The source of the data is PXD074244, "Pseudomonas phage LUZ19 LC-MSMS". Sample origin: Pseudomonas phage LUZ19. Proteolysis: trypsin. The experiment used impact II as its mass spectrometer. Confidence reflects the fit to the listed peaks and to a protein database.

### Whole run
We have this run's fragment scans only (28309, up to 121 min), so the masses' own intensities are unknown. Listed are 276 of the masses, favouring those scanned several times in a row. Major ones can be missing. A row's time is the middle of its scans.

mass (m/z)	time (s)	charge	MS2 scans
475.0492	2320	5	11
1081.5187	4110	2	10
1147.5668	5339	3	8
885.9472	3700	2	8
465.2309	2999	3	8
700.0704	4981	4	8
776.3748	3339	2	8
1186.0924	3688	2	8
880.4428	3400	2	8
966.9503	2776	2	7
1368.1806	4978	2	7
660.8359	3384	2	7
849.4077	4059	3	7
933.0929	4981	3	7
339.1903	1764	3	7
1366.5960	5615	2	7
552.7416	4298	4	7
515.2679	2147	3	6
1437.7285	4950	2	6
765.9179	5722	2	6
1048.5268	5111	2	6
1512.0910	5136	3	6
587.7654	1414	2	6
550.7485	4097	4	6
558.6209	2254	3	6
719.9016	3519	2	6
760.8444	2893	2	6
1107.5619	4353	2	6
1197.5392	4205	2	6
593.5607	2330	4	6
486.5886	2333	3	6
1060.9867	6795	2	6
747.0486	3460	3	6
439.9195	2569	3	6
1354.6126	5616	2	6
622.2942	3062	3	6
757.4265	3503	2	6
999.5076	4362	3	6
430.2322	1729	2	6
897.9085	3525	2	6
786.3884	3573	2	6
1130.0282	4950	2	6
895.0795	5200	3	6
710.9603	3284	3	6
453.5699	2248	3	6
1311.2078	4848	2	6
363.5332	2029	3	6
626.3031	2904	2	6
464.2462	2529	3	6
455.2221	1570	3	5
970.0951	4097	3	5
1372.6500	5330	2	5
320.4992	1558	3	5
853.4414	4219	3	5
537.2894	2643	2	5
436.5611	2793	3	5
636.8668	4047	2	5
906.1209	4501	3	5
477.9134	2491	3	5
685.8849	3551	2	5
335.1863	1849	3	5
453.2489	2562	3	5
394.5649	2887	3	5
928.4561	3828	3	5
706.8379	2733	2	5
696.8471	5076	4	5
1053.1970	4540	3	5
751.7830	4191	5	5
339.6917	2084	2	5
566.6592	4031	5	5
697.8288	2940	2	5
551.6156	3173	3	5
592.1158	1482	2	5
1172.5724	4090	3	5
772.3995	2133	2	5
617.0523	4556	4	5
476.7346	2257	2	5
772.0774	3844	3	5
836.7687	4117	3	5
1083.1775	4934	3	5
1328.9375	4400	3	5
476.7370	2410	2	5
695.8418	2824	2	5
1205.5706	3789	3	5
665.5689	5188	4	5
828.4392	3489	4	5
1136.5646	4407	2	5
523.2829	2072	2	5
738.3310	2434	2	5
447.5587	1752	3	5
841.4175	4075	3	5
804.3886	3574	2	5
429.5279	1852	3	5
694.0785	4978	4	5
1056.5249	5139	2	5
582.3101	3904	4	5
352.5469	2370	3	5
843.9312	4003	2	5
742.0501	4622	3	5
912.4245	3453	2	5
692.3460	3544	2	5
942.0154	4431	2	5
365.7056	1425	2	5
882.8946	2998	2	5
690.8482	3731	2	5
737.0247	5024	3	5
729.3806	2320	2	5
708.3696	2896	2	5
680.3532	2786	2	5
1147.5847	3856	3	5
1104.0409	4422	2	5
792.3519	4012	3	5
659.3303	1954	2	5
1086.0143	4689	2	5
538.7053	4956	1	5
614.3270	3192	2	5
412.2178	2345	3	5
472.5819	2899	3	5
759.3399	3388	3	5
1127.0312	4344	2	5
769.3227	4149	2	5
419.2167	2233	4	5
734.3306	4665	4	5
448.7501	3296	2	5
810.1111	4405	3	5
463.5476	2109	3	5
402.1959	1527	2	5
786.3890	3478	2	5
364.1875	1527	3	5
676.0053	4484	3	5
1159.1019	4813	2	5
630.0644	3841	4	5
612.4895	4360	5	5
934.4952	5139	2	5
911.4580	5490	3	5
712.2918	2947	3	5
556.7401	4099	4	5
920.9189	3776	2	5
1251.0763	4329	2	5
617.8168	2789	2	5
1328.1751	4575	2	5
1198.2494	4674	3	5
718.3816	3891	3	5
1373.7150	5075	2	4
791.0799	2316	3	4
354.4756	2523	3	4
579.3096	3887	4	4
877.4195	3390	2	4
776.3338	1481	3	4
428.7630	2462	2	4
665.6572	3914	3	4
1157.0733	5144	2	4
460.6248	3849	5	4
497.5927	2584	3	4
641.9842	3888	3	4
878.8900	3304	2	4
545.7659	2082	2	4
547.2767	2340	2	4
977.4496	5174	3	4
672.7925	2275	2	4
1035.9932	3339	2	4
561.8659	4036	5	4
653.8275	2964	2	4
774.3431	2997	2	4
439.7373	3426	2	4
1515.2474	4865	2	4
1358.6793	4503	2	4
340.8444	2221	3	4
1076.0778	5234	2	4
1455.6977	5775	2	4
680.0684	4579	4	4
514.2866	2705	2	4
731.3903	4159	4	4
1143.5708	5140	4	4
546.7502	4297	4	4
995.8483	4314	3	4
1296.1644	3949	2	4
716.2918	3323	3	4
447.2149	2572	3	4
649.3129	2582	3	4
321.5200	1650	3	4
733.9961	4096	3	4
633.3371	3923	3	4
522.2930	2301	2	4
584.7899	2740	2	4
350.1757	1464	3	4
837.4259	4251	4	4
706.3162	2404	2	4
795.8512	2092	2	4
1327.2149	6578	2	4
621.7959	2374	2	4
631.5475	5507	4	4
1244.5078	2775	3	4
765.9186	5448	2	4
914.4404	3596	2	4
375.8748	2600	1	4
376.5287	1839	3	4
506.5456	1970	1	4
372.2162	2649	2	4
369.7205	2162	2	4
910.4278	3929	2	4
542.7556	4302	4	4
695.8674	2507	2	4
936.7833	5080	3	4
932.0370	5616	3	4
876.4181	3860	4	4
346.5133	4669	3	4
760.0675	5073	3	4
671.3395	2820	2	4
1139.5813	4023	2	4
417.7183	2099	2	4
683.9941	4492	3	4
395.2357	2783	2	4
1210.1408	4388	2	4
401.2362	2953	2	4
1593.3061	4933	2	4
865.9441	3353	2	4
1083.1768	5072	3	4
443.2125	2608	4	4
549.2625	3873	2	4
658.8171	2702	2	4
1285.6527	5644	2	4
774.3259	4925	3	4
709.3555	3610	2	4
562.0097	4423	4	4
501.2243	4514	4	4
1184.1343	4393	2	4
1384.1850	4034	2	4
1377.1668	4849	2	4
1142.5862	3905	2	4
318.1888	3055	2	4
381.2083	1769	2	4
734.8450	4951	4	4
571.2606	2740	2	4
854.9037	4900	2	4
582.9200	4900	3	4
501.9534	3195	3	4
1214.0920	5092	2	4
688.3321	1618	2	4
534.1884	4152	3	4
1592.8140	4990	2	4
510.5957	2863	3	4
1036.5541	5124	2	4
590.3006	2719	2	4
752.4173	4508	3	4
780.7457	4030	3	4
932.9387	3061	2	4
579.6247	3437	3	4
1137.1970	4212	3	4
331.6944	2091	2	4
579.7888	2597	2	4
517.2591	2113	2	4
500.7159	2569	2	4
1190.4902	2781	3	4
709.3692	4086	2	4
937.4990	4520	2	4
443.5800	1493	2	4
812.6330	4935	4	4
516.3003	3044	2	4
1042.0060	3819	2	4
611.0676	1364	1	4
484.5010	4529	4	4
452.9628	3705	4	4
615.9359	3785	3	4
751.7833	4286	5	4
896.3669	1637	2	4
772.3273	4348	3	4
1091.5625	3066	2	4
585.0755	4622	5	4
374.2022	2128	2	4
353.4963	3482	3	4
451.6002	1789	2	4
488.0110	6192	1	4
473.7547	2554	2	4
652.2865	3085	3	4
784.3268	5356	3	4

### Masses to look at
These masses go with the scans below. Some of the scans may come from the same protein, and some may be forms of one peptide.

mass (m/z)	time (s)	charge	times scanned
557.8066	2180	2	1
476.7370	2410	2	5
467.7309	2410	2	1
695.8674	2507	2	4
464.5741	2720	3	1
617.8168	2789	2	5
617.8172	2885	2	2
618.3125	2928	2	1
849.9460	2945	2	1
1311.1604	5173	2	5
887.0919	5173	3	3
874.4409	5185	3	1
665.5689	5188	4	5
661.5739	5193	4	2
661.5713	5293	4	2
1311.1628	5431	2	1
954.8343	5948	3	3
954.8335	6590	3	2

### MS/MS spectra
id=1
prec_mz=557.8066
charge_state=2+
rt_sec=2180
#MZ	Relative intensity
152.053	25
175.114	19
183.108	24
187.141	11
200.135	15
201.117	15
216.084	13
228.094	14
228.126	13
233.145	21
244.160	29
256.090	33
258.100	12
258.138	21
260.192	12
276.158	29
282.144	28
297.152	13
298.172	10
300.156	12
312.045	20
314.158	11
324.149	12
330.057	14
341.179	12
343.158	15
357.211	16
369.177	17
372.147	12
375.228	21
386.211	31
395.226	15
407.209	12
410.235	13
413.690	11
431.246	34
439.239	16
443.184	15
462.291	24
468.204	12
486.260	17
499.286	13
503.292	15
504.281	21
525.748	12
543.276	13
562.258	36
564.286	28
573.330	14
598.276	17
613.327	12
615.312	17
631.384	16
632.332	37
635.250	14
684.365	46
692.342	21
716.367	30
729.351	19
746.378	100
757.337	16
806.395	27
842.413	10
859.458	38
Ions assigned:
y2 233.145
y4 431.246
b3 357.211
b5 499.286
b7 684.365
b4-H2O 410.235
Call: IKDAAGQPTTL, probability 55% / something unlisted, probability 45%

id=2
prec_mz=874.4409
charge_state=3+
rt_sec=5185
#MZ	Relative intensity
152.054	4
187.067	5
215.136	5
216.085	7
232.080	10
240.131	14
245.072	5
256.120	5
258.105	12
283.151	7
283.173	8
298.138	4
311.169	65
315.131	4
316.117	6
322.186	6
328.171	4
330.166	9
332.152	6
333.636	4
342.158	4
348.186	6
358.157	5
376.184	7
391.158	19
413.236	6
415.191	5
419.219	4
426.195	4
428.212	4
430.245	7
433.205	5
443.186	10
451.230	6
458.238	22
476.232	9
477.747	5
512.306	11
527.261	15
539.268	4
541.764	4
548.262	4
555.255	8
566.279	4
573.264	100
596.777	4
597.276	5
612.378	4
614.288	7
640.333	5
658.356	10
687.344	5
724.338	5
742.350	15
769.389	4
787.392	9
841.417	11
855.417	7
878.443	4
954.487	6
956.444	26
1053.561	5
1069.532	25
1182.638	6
Ions assigned:
y2 322.186
y3 451.230
y4 614.288
y6 841.417
y7 956.444
y8 1069.532
b3 258.105
b4 315.131
b5 443.186
b9 855.417
b10 954.487
b11 1053.561
y4-NH3 597.276
b8-H2O 724.338
a5 415.191
internal PTTL 413.236
internal QPTT 428.212
internal PTTLV 512.306
Call: DAAGQPTTLVVAADEILDVQYEFR, probability 99%

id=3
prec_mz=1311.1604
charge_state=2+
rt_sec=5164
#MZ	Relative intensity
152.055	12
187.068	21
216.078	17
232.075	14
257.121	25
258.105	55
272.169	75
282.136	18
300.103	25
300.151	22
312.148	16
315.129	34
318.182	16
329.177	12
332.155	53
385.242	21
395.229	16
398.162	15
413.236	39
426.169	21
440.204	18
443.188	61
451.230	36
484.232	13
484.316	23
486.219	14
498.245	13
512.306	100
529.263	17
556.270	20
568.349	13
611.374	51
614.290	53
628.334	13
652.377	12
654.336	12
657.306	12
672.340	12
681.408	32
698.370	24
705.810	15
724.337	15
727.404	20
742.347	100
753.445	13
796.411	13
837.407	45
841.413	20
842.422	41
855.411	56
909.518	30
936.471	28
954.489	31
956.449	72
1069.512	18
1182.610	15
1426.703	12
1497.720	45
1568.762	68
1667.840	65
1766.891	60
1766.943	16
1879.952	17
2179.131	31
The same neutral mass as scan 2, at another charge and at about the same time. The peaks in common include that scan's b5, b9, b10, y3, y4, y6, y7 and y8.
Ions assigned:
y3 451.230
y4 614.290
y6 841.413
y7 956.449
y8 1069.512
y9 1182.610
y11 1426.703
y12 1497.720
y13 1568.762
y14 1667.840
y15 1766.891
y19 2179.131
b2 187.068
b3 258.105
b4 315.129
b5 443.188
b8 742.347
b9 855.411
b10 954.489
b19 1879.952
b5-NH3 426.169
b8-H2O 724.337
b9-H2O 837.407
b10-H2O 936.471
internal PTTL 413.236
internal PTTLV 512.306
internal PTTLVV 611.374
Call: DAAGQPTTLVVAADEILDVQYEFR, probability 99%

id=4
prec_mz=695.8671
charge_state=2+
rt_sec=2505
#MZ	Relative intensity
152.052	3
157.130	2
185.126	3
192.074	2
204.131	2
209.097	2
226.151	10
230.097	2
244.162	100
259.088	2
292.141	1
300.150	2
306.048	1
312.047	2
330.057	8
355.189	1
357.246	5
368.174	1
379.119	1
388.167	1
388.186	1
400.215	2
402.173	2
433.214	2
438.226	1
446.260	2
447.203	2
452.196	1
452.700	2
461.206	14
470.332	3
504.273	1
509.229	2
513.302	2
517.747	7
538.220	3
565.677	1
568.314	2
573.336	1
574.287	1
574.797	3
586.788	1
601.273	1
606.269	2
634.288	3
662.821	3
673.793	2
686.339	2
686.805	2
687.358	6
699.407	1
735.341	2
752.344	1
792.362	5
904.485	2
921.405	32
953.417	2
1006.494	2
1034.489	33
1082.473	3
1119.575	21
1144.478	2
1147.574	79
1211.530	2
Ions assigned:
y2 244.162
y3 357.246
y4 470.332
b3 433.214
b5 634.288
b6 735.341
b6++ 368.174
b7 792.362
b8 921.405
b8++ 461.206
b9 1034.489
b9++ 517.747
b10 1147.574
b10++ 574.287
b7-NH3++ 388.167
b8-H2O++ 452.196
b9-NH3++ 509.229
a9 1006.494
a10 1119.575
p-NH3++ 687.358
Call: RFESNTGELIPK, probability 99%

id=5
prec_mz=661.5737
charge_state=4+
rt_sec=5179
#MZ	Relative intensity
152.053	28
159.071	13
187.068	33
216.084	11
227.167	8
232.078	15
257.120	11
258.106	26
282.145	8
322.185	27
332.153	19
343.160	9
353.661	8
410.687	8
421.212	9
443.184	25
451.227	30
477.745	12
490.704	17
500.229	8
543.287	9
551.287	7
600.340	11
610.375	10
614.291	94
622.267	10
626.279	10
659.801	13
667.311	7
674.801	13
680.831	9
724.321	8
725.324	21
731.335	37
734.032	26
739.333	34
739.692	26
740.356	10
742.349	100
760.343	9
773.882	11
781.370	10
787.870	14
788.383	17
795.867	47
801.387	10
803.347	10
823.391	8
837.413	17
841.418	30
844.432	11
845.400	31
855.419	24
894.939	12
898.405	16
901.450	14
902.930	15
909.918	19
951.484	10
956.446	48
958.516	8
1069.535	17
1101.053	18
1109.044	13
Compared with scan 3, the neutral mass is about 21.96 Da heavier. Recurring here: scan 3's b5, b8, b9, y3, y4, y6, y7 and y8.
Ions assigned:
y2 322.185
y3 451.227
y4 614.291
y6 841.418
y6++ 421.212
y7 956.446
y8 1069.535
y10++ 667.311
y12++ 760.343
y13++ 795.867
y14++ 845.400
y15++ 894.939
y16++ 951.484
y19++ 1101.053
b2 187.068
b3 258.106
b5 443.184
b8 742.349
b9 855.419
b8-H2O 724.321
b8-NH3 725.324
b9-H2O 837.413
internal DVQ 343.160
Call: DAAGQPTTLVVAADEILDVQYEFR with a sodium ion in place of a proton (+21.982 Da) (unlocalised), probability 90%

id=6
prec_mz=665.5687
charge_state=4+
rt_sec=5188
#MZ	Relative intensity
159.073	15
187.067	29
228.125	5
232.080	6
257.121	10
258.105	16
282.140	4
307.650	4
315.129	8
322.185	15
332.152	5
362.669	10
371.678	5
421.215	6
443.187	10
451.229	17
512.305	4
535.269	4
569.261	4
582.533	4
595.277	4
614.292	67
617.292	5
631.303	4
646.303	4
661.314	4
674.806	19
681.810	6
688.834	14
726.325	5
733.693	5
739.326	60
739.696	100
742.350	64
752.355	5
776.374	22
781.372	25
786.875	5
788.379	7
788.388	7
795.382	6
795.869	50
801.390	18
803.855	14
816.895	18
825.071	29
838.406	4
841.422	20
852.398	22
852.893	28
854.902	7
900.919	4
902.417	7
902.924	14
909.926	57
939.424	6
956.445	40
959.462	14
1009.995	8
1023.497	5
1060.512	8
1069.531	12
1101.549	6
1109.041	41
Against scan 3, the neutral mass is about 37.94 Da heavier. Shared peaks include that scan's b3, b4, b5, y3, y4, y6, y7 and y8.
Ions assigned:
y2 322.185
y3 451.229
y4 614.292
y4++ 307.650
y5++ 371.678
y6 841.422
y6++ 421.215
y7 956.445
y8 1069.531
y8++ 535.269
y13++ 803.855
y15++ 902.924
y16++ 959.462
y17++ 1009.995
y18++ 1060.512
y19++ 1109.041
b3 258.105
b4 315.129
b5 443.187
y5-H2O++ 362.669
y7-NH3 939.424
p-NH3++++ 661.314
internal PTTLV 512.305
Call: DAAGQPTTLVVAADEILDVQYEFR and a calcium ion in place of two protons (+37.947 Da), position not fixed by the fragments, probability 90%

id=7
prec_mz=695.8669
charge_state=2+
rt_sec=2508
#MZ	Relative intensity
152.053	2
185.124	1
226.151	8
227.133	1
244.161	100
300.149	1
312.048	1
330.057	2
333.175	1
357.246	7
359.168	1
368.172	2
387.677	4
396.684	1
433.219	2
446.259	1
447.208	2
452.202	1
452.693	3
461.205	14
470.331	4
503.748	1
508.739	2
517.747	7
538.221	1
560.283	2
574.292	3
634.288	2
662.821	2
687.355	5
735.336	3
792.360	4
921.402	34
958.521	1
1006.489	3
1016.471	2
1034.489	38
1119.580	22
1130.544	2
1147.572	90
Same precursor as scan 4 and at about the same time. Recurring here: scan 4's b8++, b9, b9++, b10, b10++, y2, y3 and y4.
Ions assigned:
y2 244.161
y3 357.246
y4 470.331
y9 958.521
b3 433.219
b5 634.288
b6 735.336
b6++ 368.172
b7 792.360
b7++ 396.684
b8 921.402
b8++ 461.205
b9 1034.489
b9++ 517.747
b10 1147.572
b10++ 574.292
b6-H2O++ 359.168
b7-H2O++ 387.677
b8-H2O++ 452.202
b8-NH3++ 452.693
b9-H2O 1016.471
b9-H2O++ 508.739
b10-NH3 1130.544
a9 1006.489
a10 1119.580
p-NH3++ 687.355
Call: RFESNTGELIPK, probability 99%

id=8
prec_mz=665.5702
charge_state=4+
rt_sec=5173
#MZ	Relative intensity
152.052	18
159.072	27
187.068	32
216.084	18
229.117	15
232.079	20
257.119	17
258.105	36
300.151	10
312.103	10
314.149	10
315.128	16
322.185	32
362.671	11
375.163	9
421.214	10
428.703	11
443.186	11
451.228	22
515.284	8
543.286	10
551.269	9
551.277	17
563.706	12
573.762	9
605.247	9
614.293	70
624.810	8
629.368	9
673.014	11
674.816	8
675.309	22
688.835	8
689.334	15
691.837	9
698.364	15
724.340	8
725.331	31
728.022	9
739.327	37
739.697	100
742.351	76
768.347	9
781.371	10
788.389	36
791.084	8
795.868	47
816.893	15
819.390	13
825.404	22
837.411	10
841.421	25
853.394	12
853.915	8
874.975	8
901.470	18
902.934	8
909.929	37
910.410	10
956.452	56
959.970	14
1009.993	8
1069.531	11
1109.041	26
Compared with scan 3, this peptide measures about 37.95 Da heavier. Recurring here: that scan's b4, b5, b8, y3, y4, y6, y7 and y8.
Ions assigned:
y2 322.185
y3 451.228
y4 614.293
y6 841.421
y6++ 421.214
y7 956.452
y8 1069.531
y10++ 675.309
y12++ 768.347
y14++ 853.394
y15++ 902.934
y17++ 1009.993
y19++ 1109.041
b3 258.105
b4 315.128
b5 443.186
b8 742.351
y5-NH3 725.331
y5-H2O++ 362.671
b8-H2O 724.340
b9-H2O 837.411
internal LD 229.117
Call: DAAGQPTTLVVAADEILDVQYEFR, carrying a potassium ion in place of a proton (+37.956 Da) at an undetermined site, probability 90%

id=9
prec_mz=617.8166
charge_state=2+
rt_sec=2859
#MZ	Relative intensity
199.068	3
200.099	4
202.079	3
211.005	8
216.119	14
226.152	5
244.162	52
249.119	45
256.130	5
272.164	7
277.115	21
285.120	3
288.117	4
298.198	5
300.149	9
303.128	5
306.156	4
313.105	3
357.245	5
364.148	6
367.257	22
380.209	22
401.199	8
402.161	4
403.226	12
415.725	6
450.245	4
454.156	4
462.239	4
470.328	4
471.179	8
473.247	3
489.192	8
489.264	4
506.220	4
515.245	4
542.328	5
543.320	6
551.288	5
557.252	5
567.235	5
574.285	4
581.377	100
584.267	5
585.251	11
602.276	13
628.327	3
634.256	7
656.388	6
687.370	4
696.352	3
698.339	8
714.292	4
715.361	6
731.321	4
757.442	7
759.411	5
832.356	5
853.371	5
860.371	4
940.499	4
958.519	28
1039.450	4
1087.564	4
Relative to scan 7, this peptide measures about 156.10 Da lighter. The peaks in common include that scan's y2, y3, y4 and y9. Moved by the same mass: scan 7's b3 to 277.115 (b2 here).
Ions assigned:
y2 244.162
y3 357.245
y4 470.328
y6 656.388
y7 757.442
y9 958.519
y10 1087.564
b2 277.115
b3 364.148
y2-H2O 226.152
y9-H2O 940.499
b8-H2O 860.371
a2 249.119
internal SN 202.079
internal TGE 288.117
internal SNT 303.128
internal TGEL 401.199
internal NTGE 402.161
Call: FESNTGELIPK, probability 99%

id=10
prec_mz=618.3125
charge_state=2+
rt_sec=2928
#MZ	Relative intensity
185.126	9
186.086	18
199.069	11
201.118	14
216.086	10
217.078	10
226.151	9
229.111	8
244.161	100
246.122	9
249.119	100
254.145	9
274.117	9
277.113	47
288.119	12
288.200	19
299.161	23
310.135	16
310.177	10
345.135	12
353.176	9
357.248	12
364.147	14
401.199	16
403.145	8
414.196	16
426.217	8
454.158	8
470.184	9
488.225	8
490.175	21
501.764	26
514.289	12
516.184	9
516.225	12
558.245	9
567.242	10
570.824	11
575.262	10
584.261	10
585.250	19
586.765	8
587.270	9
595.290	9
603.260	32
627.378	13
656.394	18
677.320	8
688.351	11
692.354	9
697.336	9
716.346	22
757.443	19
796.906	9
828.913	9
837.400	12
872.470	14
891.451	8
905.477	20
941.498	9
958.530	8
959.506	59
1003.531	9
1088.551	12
Against scan 9, this peptide measures about 0.99 Da heavier. Recurring here: scan 9's b2, b3, y2, y3, y6 and y7. Shifted by that mass: that scan's y9 to 959.506, y10 to 1088.551.
Ions assigned:
y2 244.161
y3 357.248
y6 656.394
y7 757.443
y8 872.470
y9 959.506
y10 1088.551
b2 277.113
b3 364.147
y9-H2O 941.498
a2 249.119
internal TGE 288.119
internal TGEL 401.199
internal N(deam)TGE 403.145
Call: FESN(deam)TGELIPK, probability 99%

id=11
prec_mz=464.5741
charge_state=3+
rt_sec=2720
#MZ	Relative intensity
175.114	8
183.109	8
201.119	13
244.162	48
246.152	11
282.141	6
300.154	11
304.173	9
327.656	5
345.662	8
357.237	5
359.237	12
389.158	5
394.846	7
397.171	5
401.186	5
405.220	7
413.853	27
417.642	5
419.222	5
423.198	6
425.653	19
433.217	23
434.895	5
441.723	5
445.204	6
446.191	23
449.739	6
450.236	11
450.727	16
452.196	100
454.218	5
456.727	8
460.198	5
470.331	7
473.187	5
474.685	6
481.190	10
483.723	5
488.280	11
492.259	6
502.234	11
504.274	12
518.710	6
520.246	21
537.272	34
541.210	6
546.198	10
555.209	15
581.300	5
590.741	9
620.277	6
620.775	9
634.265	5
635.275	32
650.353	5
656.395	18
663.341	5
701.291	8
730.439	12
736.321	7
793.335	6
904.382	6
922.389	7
Relative to scan 4, this peptide measures about 0.98 Da heavier. Recurring here: that scan's b3, y2 and y4. Shifted by that mass: that scan's b5 to 635.275, b6 to 736.321, b7 to 793.335, b8 to 922.389.
Ions assigned:
y2 244.162
y4 470.331
y6 656.395
b2 304.173
b3 433.217
b4 520.246
b5 635.275
b6 736.321
b7 793.335
b7++ 397.171
b8 922.389
b4-H2O 502.234
b8-H2O 904.382
a3 405.220
internal GEL-H2O 282.141
internal GEL 300.154
Call: RFESN(deam)TGELIPK, probability 99%

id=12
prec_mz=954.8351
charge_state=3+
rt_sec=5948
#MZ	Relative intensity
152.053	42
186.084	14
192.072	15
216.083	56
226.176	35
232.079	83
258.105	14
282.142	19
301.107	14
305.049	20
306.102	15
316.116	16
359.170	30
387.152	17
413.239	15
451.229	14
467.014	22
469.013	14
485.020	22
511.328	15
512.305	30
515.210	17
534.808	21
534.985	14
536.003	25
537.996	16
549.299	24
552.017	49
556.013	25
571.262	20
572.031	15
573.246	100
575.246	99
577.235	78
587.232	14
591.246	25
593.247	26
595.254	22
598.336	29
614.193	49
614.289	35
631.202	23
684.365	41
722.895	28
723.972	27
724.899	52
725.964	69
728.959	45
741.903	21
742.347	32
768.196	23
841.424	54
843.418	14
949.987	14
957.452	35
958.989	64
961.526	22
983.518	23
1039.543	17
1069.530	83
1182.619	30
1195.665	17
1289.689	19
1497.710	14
Compared with scan 3, this peptide measures about 241.18 Da heavier. Recurring here: that scan's y3, y4, y6, y8, y9 and y12. Shifted by that mass: scan 3's b5 to 684.365 (b7 here), b8 to 983.518 (b10 here), b10 to 1195.665 (b12 here).
Ions assigned:
y3 451.229
y4 614.289
y5 742.347
y6 841.424
y8 1069.530
y9 1182.619
y12 1497.710
b7 684.365
b10 983.518
b12 1195.665
b12++ 598.336
Call: IKDAAGQPTTLVVAADEILDVQYEFR, probability 90%

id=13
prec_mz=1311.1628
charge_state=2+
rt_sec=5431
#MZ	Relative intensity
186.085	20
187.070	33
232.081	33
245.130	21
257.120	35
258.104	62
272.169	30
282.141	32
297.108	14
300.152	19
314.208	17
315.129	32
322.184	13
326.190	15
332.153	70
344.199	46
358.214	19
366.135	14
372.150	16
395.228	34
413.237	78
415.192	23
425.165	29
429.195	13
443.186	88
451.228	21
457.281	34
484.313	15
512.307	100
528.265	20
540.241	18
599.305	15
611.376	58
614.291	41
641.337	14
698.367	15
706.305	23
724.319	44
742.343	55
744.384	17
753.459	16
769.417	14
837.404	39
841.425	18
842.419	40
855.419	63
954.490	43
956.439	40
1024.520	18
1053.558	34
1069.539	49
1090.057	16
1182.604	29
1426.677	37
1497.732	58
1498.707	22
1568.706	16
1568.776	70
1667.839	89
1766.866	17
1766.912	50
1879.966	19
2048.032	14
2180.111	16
Same precursor as scan 3, but 4 min later. Recurring here: that scan's y6, y7, y9, y11, y12, y13, y14 and y15.
Ions assigned:
y2 322.184
y3 451.228
y4 614.291
y6 841.425
y7 956.439
y8 1069.539
y9 1182.604
y11 1426.677
y12 1497.732
y13 1568.776
y14 1667.839
y15 1766.912
y19++ 1090.057
b2 187.070
b3 258.104
b4 315.129
b5 443.186
b6 540.241
b8 742.343
b9 855.419
b10 954.490
b11 1053.558
b19 1879.966
b8-H2O 724.319
b9-H2O 837.404
a5 415.192
internal GQ 186.085
internal PTT 300.152
internal TLV 314.208
internal PTTL 413.237
internal ADEI 429.195
internal PTTLV 512.307
internal PTTLVV 611.376
Call: DAAGQPTTLVVAADEILDVQYEFR, probability 99%

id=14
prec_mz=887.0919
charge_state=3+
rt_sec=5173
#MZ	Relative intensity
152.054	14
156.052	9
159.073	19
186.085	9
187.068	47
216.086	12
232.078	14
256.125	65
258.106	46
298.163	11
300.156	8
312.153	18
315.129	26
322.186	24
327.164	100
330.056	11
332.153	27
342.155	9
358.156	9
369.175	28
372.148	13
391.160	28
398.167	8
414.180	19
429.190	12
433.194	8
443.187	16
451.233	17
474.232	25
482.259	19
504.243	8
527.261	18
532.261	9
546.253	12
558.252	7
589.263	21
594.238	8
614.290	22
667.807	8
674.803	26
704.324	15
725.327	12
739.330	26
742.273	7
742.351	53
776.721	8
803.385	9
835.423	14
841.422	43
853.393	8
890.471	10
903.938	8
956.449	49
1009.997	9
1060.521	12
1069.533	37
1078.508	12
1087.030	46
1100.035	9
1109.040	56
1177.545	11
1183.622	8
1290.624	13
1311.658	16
Same neutral mass as scan 8, at another charge and at about the same time. A modification may sit on another residue here, which would move the fragments between the two sites. Shared peaks include scan 8's y3, y4, y6, y7, y8, y14++, y17++ and y19++.
Ions assigned:
y2 322.186
y3 451.233
y4 614.290
y6 841.422
y7 956.449
y8 1069.533
y10 1311.658
y14++ 853.393
y17++ 1009.997
y18++ 1060.521
y19++ 1109.040
b2 187.068
b3 258.106
b4 315.129
b5 443.187
y5-NH3 725.327
y19-H2O++ 1100.035
internal PTT 300.156
internal QPT 327.164
Call: DAAGQPTTLVVAADEILDVQYEFR plus a potassium ion in place of a proton (+37.956 Da), site not determined, probability 90%

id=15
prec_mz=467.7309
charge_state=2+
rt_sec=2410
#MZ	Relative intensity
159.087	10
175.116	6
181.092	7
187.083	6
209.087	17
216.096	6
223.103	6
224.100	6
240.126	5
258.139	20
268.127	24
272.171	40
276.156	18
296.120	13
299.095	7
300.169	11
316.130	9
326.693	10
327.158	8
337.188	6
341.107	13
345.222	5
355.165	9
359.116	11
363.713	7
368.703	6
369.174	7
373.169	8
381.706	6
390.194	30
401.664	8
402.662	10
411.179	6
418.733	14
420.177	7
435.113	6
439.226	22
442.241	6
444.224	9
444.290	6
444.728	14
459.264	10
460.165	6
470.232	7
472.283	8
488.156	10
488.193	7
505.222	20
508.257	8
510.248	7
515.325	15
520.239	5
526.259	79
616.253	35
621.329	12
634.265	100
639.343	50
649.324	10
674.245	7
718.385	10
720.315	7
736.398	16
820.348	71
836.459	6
Ions assigned:
y1 175.116
y3 439.226
y4 526.259
y5 639.343
y6 736.398
y6++ 368.703
b3 296.120
y4-H2O 508.257
y5-H2O 621.329
y6-H2O 718.385
a3 268.127
Call: D(-h2o)TPLSYTR, probability 60% / DT(-h2o)PLSYTR, probability 30%
Positional isomers that this scan does not fully resolve.

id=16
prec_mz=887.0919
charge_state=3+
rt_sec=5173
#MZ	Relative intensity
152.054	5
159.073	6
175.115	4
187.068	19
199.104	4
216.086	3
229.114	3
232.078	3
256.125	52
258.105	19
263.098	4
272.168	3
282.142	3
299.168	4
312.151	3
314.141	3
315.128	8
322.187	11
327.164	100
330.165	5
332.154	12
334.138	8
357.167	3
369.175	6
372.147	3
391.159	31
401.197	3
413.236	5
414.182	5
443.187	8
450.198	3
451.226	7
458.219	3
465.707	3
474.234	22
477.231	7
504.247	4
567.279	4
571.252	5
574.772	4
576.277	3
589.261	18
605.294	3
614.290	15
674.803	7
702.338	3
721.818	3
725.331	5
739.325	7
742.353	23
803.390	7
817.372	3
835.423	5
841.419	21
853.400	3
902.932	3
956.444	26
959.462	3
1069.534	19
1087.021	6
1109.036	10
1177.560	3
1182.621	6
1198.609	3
Same precursor as scan 14 and at about the same time. Recurring here: scan 14's y2, y3, y4, y6, y7, y8, y14++ and y19++.
Ions assigned:
y2 322.187
y3 451.226
y4 614.290
y5 742.353
y6 841.419
y7 956.444
y8 1069.534
y9 1182.621
y14++ 853.400
y15++ 902.932
y16++ 959.462
y19++ 1109.036
b2 187.068
b3 258.105
b4 315.128
b5 443.187
y5-NH3 725.331
a2 159.073
internal QPT 327.164
internal PTTL 413.236
Call: DAAGQPTTLVVAADEILDVQYEFR and a potassium ion in place of a proton (+37.956 Da), position not fixed by the fragments, probability 90%

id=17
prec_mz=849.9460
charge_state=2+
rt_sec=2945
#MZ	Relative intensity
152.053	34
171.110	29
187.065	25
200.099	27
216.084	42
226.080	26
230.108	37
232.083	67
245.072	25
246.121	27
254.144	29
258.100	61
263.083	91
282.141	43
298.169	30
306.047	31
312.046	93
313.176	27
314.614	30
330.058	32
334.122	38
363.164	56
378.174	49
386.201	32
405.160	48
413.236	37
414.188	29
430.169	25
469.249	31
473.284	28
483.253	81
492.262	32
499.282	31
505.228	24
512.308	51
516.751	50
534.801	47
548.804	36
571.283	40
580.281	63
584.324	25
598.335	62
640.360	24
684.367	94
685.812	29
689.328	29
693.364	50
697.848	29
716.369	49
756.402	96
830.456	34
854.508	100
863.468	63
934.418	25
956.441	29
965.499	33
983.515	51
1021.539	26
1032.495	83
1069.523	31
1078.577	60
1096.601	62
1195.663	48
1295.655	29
Against scan 12, the neutral mass is about 1163.61 Da lighter. The peaks in common include that scan's b7, b10, b12 and b12++.
Ions assigned:
y2 263.083
y3 334.122
y4 405.160
y7 716.369
b5 499.282
b7 684.367
b10 983.515
b10++ 492.262
b11 1096.601
b11++ 548.804
b12 1195.663
b12++ 598.335
b10-H2O 965.499
b10-H2O++ 483.253
b11-H2O 1078.577
internal KDAA 386.201
internal PTTL 413.236
internal PTTLV 512.308
Call: IKDAAGQPTTLVVAADE, probability 99%

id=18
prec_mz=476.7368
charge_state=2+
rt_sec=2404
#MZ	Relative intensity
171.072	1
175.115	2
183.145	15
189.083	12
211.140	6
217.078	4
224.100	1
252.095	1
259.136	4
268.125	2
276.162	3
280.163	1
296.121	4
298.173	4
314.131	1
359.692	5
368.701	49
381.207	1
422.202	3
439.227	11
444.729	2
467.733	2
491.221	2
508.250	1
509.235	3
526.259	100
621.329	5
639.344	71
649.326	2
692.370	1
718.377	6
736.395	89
Ions assigned:
y1 175.115
y2 276.162
y3 439.227
y4 526.259
y5 639.344
y6 736.395
y6++ 368.701
b2 217.078
b3 314.131
y2-NH3 259.136
y3-NH3 422.202
y4-H2O 508.250
y4-NH3 509.235
y5-H2O 621.329
y6-H2O 718.377
y6-H2O++ 359.692
b3-H2O 296.121
a2 189.083
p-H2O++ 467.733
internal PLS-H2O 280.163
internal PLS 298.173
Call: DTPLSYTR, probability 99%

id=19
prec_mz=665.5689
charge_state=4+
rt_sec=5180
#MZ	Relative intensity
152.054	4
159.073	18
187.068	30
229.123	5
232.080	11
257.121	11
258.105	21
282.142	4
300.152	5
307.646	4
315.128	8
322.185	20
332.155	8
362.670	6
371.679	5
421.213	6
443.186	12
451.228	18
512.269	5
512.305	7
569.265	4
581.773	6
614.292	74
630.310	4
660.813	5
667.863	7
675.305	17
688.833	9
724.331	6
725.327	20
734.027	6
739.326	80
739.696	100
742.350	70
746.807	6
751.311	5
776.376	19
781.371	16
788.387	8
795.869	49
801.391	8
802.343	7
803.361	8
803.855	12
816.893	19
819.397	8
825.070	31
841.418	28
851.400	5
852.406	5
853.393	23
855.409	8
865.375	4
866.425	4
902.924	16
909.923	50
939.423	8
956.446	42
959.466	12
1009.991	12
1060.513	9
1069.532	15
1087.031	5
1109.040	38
The same precursor as scan 8 and at about the same time. Recurring here: scan 8's y6++, y7, y8, y10++, y14++, y15++, y17++ and y19++.
Ions assigned:
y2 322.185
y3 451.228
y4 614.292
y4++ 307.646
y5 742.350
y5++ 371.679
y6 841.418
y6++ 421.213
y7 956.446
y8 1069.532
y10++ 675.305
y13++ 803.855
y14++ 853.393
y15++ 902.924
y16++ 959.466
y17++ 1009.991
y18++ 1060.513
y19++ 1109.040
b2 187.068
b3 258.105
b4 315.128
b5 443.186
b9 855.409
y5-NH3 725.327
y5-H2O++ 362.670
y7-NH3 939.423
b8-H2O 724.331
a2 159.073
internal AGQ 257.121
internal PTT-H2O 282.142
internal PTT 300.152
internal PTTLV 512.305
Call: DAAGQPTTLVVAADEILDVQYEFR with a potassium ion in place of a proton (+37.956 Da) (unlocalised), probability 90%

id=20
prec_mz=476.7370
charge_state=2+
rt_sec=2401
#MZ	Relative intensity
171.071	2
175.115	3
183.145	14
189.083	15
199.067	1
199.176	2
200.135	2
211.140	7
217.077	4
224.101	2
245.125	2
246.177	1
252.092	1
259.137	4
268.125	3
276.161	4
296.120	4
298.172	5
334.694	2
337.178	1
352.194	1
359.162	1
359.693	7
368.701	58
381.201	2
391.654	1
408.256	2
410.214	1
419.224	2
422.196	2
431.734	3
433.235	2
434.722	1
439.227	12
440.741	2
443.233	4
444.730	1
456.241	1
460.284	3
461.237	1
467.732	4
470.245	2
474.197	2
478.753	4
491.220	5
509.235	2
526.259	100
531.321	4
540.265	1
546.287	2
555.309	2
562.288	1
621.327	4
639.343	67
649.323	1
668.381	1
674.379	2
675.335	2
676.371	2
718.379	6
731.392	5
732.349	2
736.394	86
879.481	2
The same precursor as scan 18 and at about the same time. Shared peaks include that scan's y3, y4, y5, y6 and y6++.
Ions assigned:
y3 439.227
y4 526.259
y5 639.343
y6 736.394
y6++ 368.701
y7++ 419.224
y2-NH3 259.137
y4-NH3 509.235
y5-H2O 621.327
y6-H2O 718.379
y6-H2O++ 359.693
y7-H2O++ 410.214
b2-H2O 199.067
b3-H2O 296.120
p-H2O++ 467.732
internal PLS 298.172
internal PLSY 461.237
internal PLSYT 562.288
Call: DTPLSYTR, probability 99%

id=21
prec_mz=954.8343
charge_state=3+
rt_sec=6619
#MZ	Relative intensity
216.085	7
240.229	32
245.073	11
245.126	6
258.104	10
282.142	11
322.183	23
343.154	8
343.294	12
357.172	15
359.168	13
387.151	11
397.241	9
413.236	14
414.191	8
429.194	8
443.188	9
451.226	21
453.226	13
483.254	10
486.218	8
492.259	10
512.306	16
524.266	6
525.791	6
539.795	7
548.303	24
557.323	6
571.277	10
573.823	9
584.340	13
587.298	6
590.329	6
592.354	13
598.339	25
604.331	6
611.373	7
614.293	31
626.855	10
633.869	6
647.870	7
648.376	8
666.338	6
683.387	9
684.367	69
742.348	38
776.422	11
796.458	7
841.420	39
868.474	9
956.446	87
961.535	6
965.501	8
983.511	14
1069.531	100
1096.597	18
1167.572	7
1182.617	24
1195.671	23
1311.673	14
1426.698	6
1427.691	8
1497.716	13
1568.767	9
The same precursor as scan 12, but 11 min later. Shared peaks include that scan's b12++, y3, y4, y5, y6, y8, y9 and y12.
Ions assigned:
y2 322.183
y3 451.226
y4 614.293
y5 742.348
y6 841.420
y7 956.446
y8 1069.531
y9 1182.617
y10 1311.673
y11 1426.698
y12 1497.716
y13 1568.767
b7 684.367
b10 983.511
b10++ 492.259
b11 1096.597
b12 1195.671
b12++ 598.339
b13++ 647.870
b14++ 683.387
b16++ 776.422
b10-H2O 965.501
b10-H2O++ 483.254
b11-H2O++ 539.795
internal AADE 387.151
internal ADEI 429.194
internal PTTLV 512.306
internal PTTLVV 611.373
b13++ iso1 648.376
y11 iso1 1427.691
Call: IKDAAGQPTTLVVAADEILDVQYEFR, probability 99%

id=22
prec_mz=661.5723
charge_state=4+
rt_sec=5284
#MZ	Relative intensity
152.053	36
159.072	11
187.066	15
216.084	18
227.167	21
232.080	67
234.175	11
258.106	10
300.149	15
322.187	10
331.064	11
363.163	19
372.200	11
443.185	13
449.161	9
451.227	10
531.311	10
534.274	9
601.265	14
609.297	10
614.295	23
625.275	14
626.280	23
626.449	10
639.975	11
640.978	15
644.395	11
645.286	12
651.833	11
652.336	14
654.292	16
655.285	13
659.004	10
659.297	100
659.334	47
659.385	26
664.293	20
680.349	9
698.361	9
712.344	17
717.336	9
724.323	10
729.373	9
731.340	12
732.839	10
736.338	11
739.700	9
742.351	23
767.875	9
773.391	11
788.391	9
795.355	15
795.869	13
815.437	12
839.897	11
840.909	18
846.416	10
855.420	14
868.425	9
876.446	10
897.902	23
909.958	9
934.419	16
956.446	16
Ions assigned:
y2 322.187
y3 451.227
y4 614.295
y7 956.446
y13++ 795.869
b3 258.106
b5 443.185
b8 742.351
b9 855.420
y5-NH3++ 363.163
b8-H2O 724.323
Call: DAAGQPTTLVVAADEILDVQYEFR, carrying a sodium ion in place of a proton (+21.982 Da) at an undetermined site, probability 40% / something unlisted, probability 60%

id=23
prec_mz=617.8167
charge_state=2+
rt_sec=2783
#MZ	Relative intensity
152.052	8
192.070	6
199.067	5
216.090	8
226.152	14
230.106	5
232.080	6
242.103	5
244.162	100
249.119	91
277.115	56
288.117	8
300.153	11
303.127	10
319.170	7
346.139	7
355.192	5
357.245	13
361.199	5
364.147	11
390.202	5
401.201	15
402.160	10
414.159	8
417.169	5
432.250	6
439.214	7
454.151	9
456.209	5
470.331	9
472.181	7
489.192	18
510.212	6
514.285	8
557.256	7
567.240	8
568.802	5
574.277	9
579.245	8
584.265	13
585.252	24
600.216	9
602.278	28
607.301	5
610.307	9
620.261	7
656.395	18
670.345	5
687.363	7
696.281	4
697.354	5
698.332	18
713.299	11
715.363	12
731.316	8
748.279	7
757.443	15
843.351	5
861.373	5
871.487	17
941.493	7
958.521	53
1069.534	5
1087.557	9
The same precursor as scan 9. The peaks in common include scan 9's b3, y2, y3, y4, y6, y7, y9 and y10.
Ions assigned:
y2 244.162
y3 357.245
y4 470.331
y6 656.395
y7 757.443
y8 871.487
y9 958.521
y10 1087.557
b2 277.115
b3 364.147
b5 579.245
y2-H2O 226.152
y9-NH3 941.493
y10-H2O 1069.534
b3-H2O 346.139
b7-NH3 748.279
b8-NH3 861.373
a2 249.119
internal TGE 288.117
internal GEL 300.153
internal SNT 303.127
internal TGEL 401.201
internal NTGE 402.160
Call: FESNTGELIPK, probability 99%

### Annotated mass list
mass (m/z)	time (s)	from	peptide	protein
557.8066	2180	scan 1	IKDAAGQPTTL (uncertain)	gp40, if the peptide is right
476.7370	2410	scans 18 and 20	DTPLSYTR	gp40
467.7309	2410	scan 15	D(-h2o)TPLSYTR (site uncertain)	gp40
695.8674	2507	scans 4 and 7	RFESNTGELIPK	gp40
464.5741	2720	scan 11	RFESN(deam)TGELIPK	gp40
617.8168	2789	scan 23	FESNTGELIPK	gp40
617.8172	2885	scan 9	FESNTGELIPK	gp40
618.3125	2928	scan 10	FESN(deam)TGELIPK	gp40
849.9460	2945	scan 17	IKDAAGQPTTLVVAADE	gp40
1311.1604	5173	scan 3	DAAGQPTTLVVAADEILDVQYEFR	gp40
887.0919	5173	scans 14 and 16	DAAGQPTTLVVAADEILDVQYEFR with a potassium ion in place of a proton (+37.956 Da); the site is not settled	gp40
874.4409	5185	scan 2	DAAGQPTTLVVAADEILDVQYEFR	gp40
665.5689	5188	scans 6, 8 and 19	DAAGQPTTLVVAADEILDVQYEFR with a potassium ion in place of a proton (+37.956 Da); the site is not settled	gp40
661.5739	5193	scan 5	DAAGQPTTLVVAADEILDVQYEFR and a sodium ion in place of a proton (+21.982 Da), position not fixed by the fragments	gp40
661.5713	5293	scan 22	DAAGQPTTLVVAADEILDVQYEFR + a sodium ion in place of a proton (+21.982 Da) (site open) (only a guess)	gp40, if the peptide is right
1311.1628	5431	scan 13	DAAGQPTTLVVAADEILDVQYEFR	gp40
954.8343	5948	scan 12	IKDAAGQPTTLVVAADEILDVQYEFR	gp40
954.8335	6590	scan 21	IKDAAGQPTTLVVAADEILDVQYEFR	gp40

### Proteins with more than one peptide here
- Scans 2, 3, 4, 5, 6, 7, 8, 9, 10, 11, 12, 13, 14, 15, 16, 17, 18, 19, 20, 21 and 23: 6 peptides of Tail fibre protein (gp40, A9J7D0). These scans cover residues 122-167 of its 301 residues. Scans 1 and 22 may belong here too.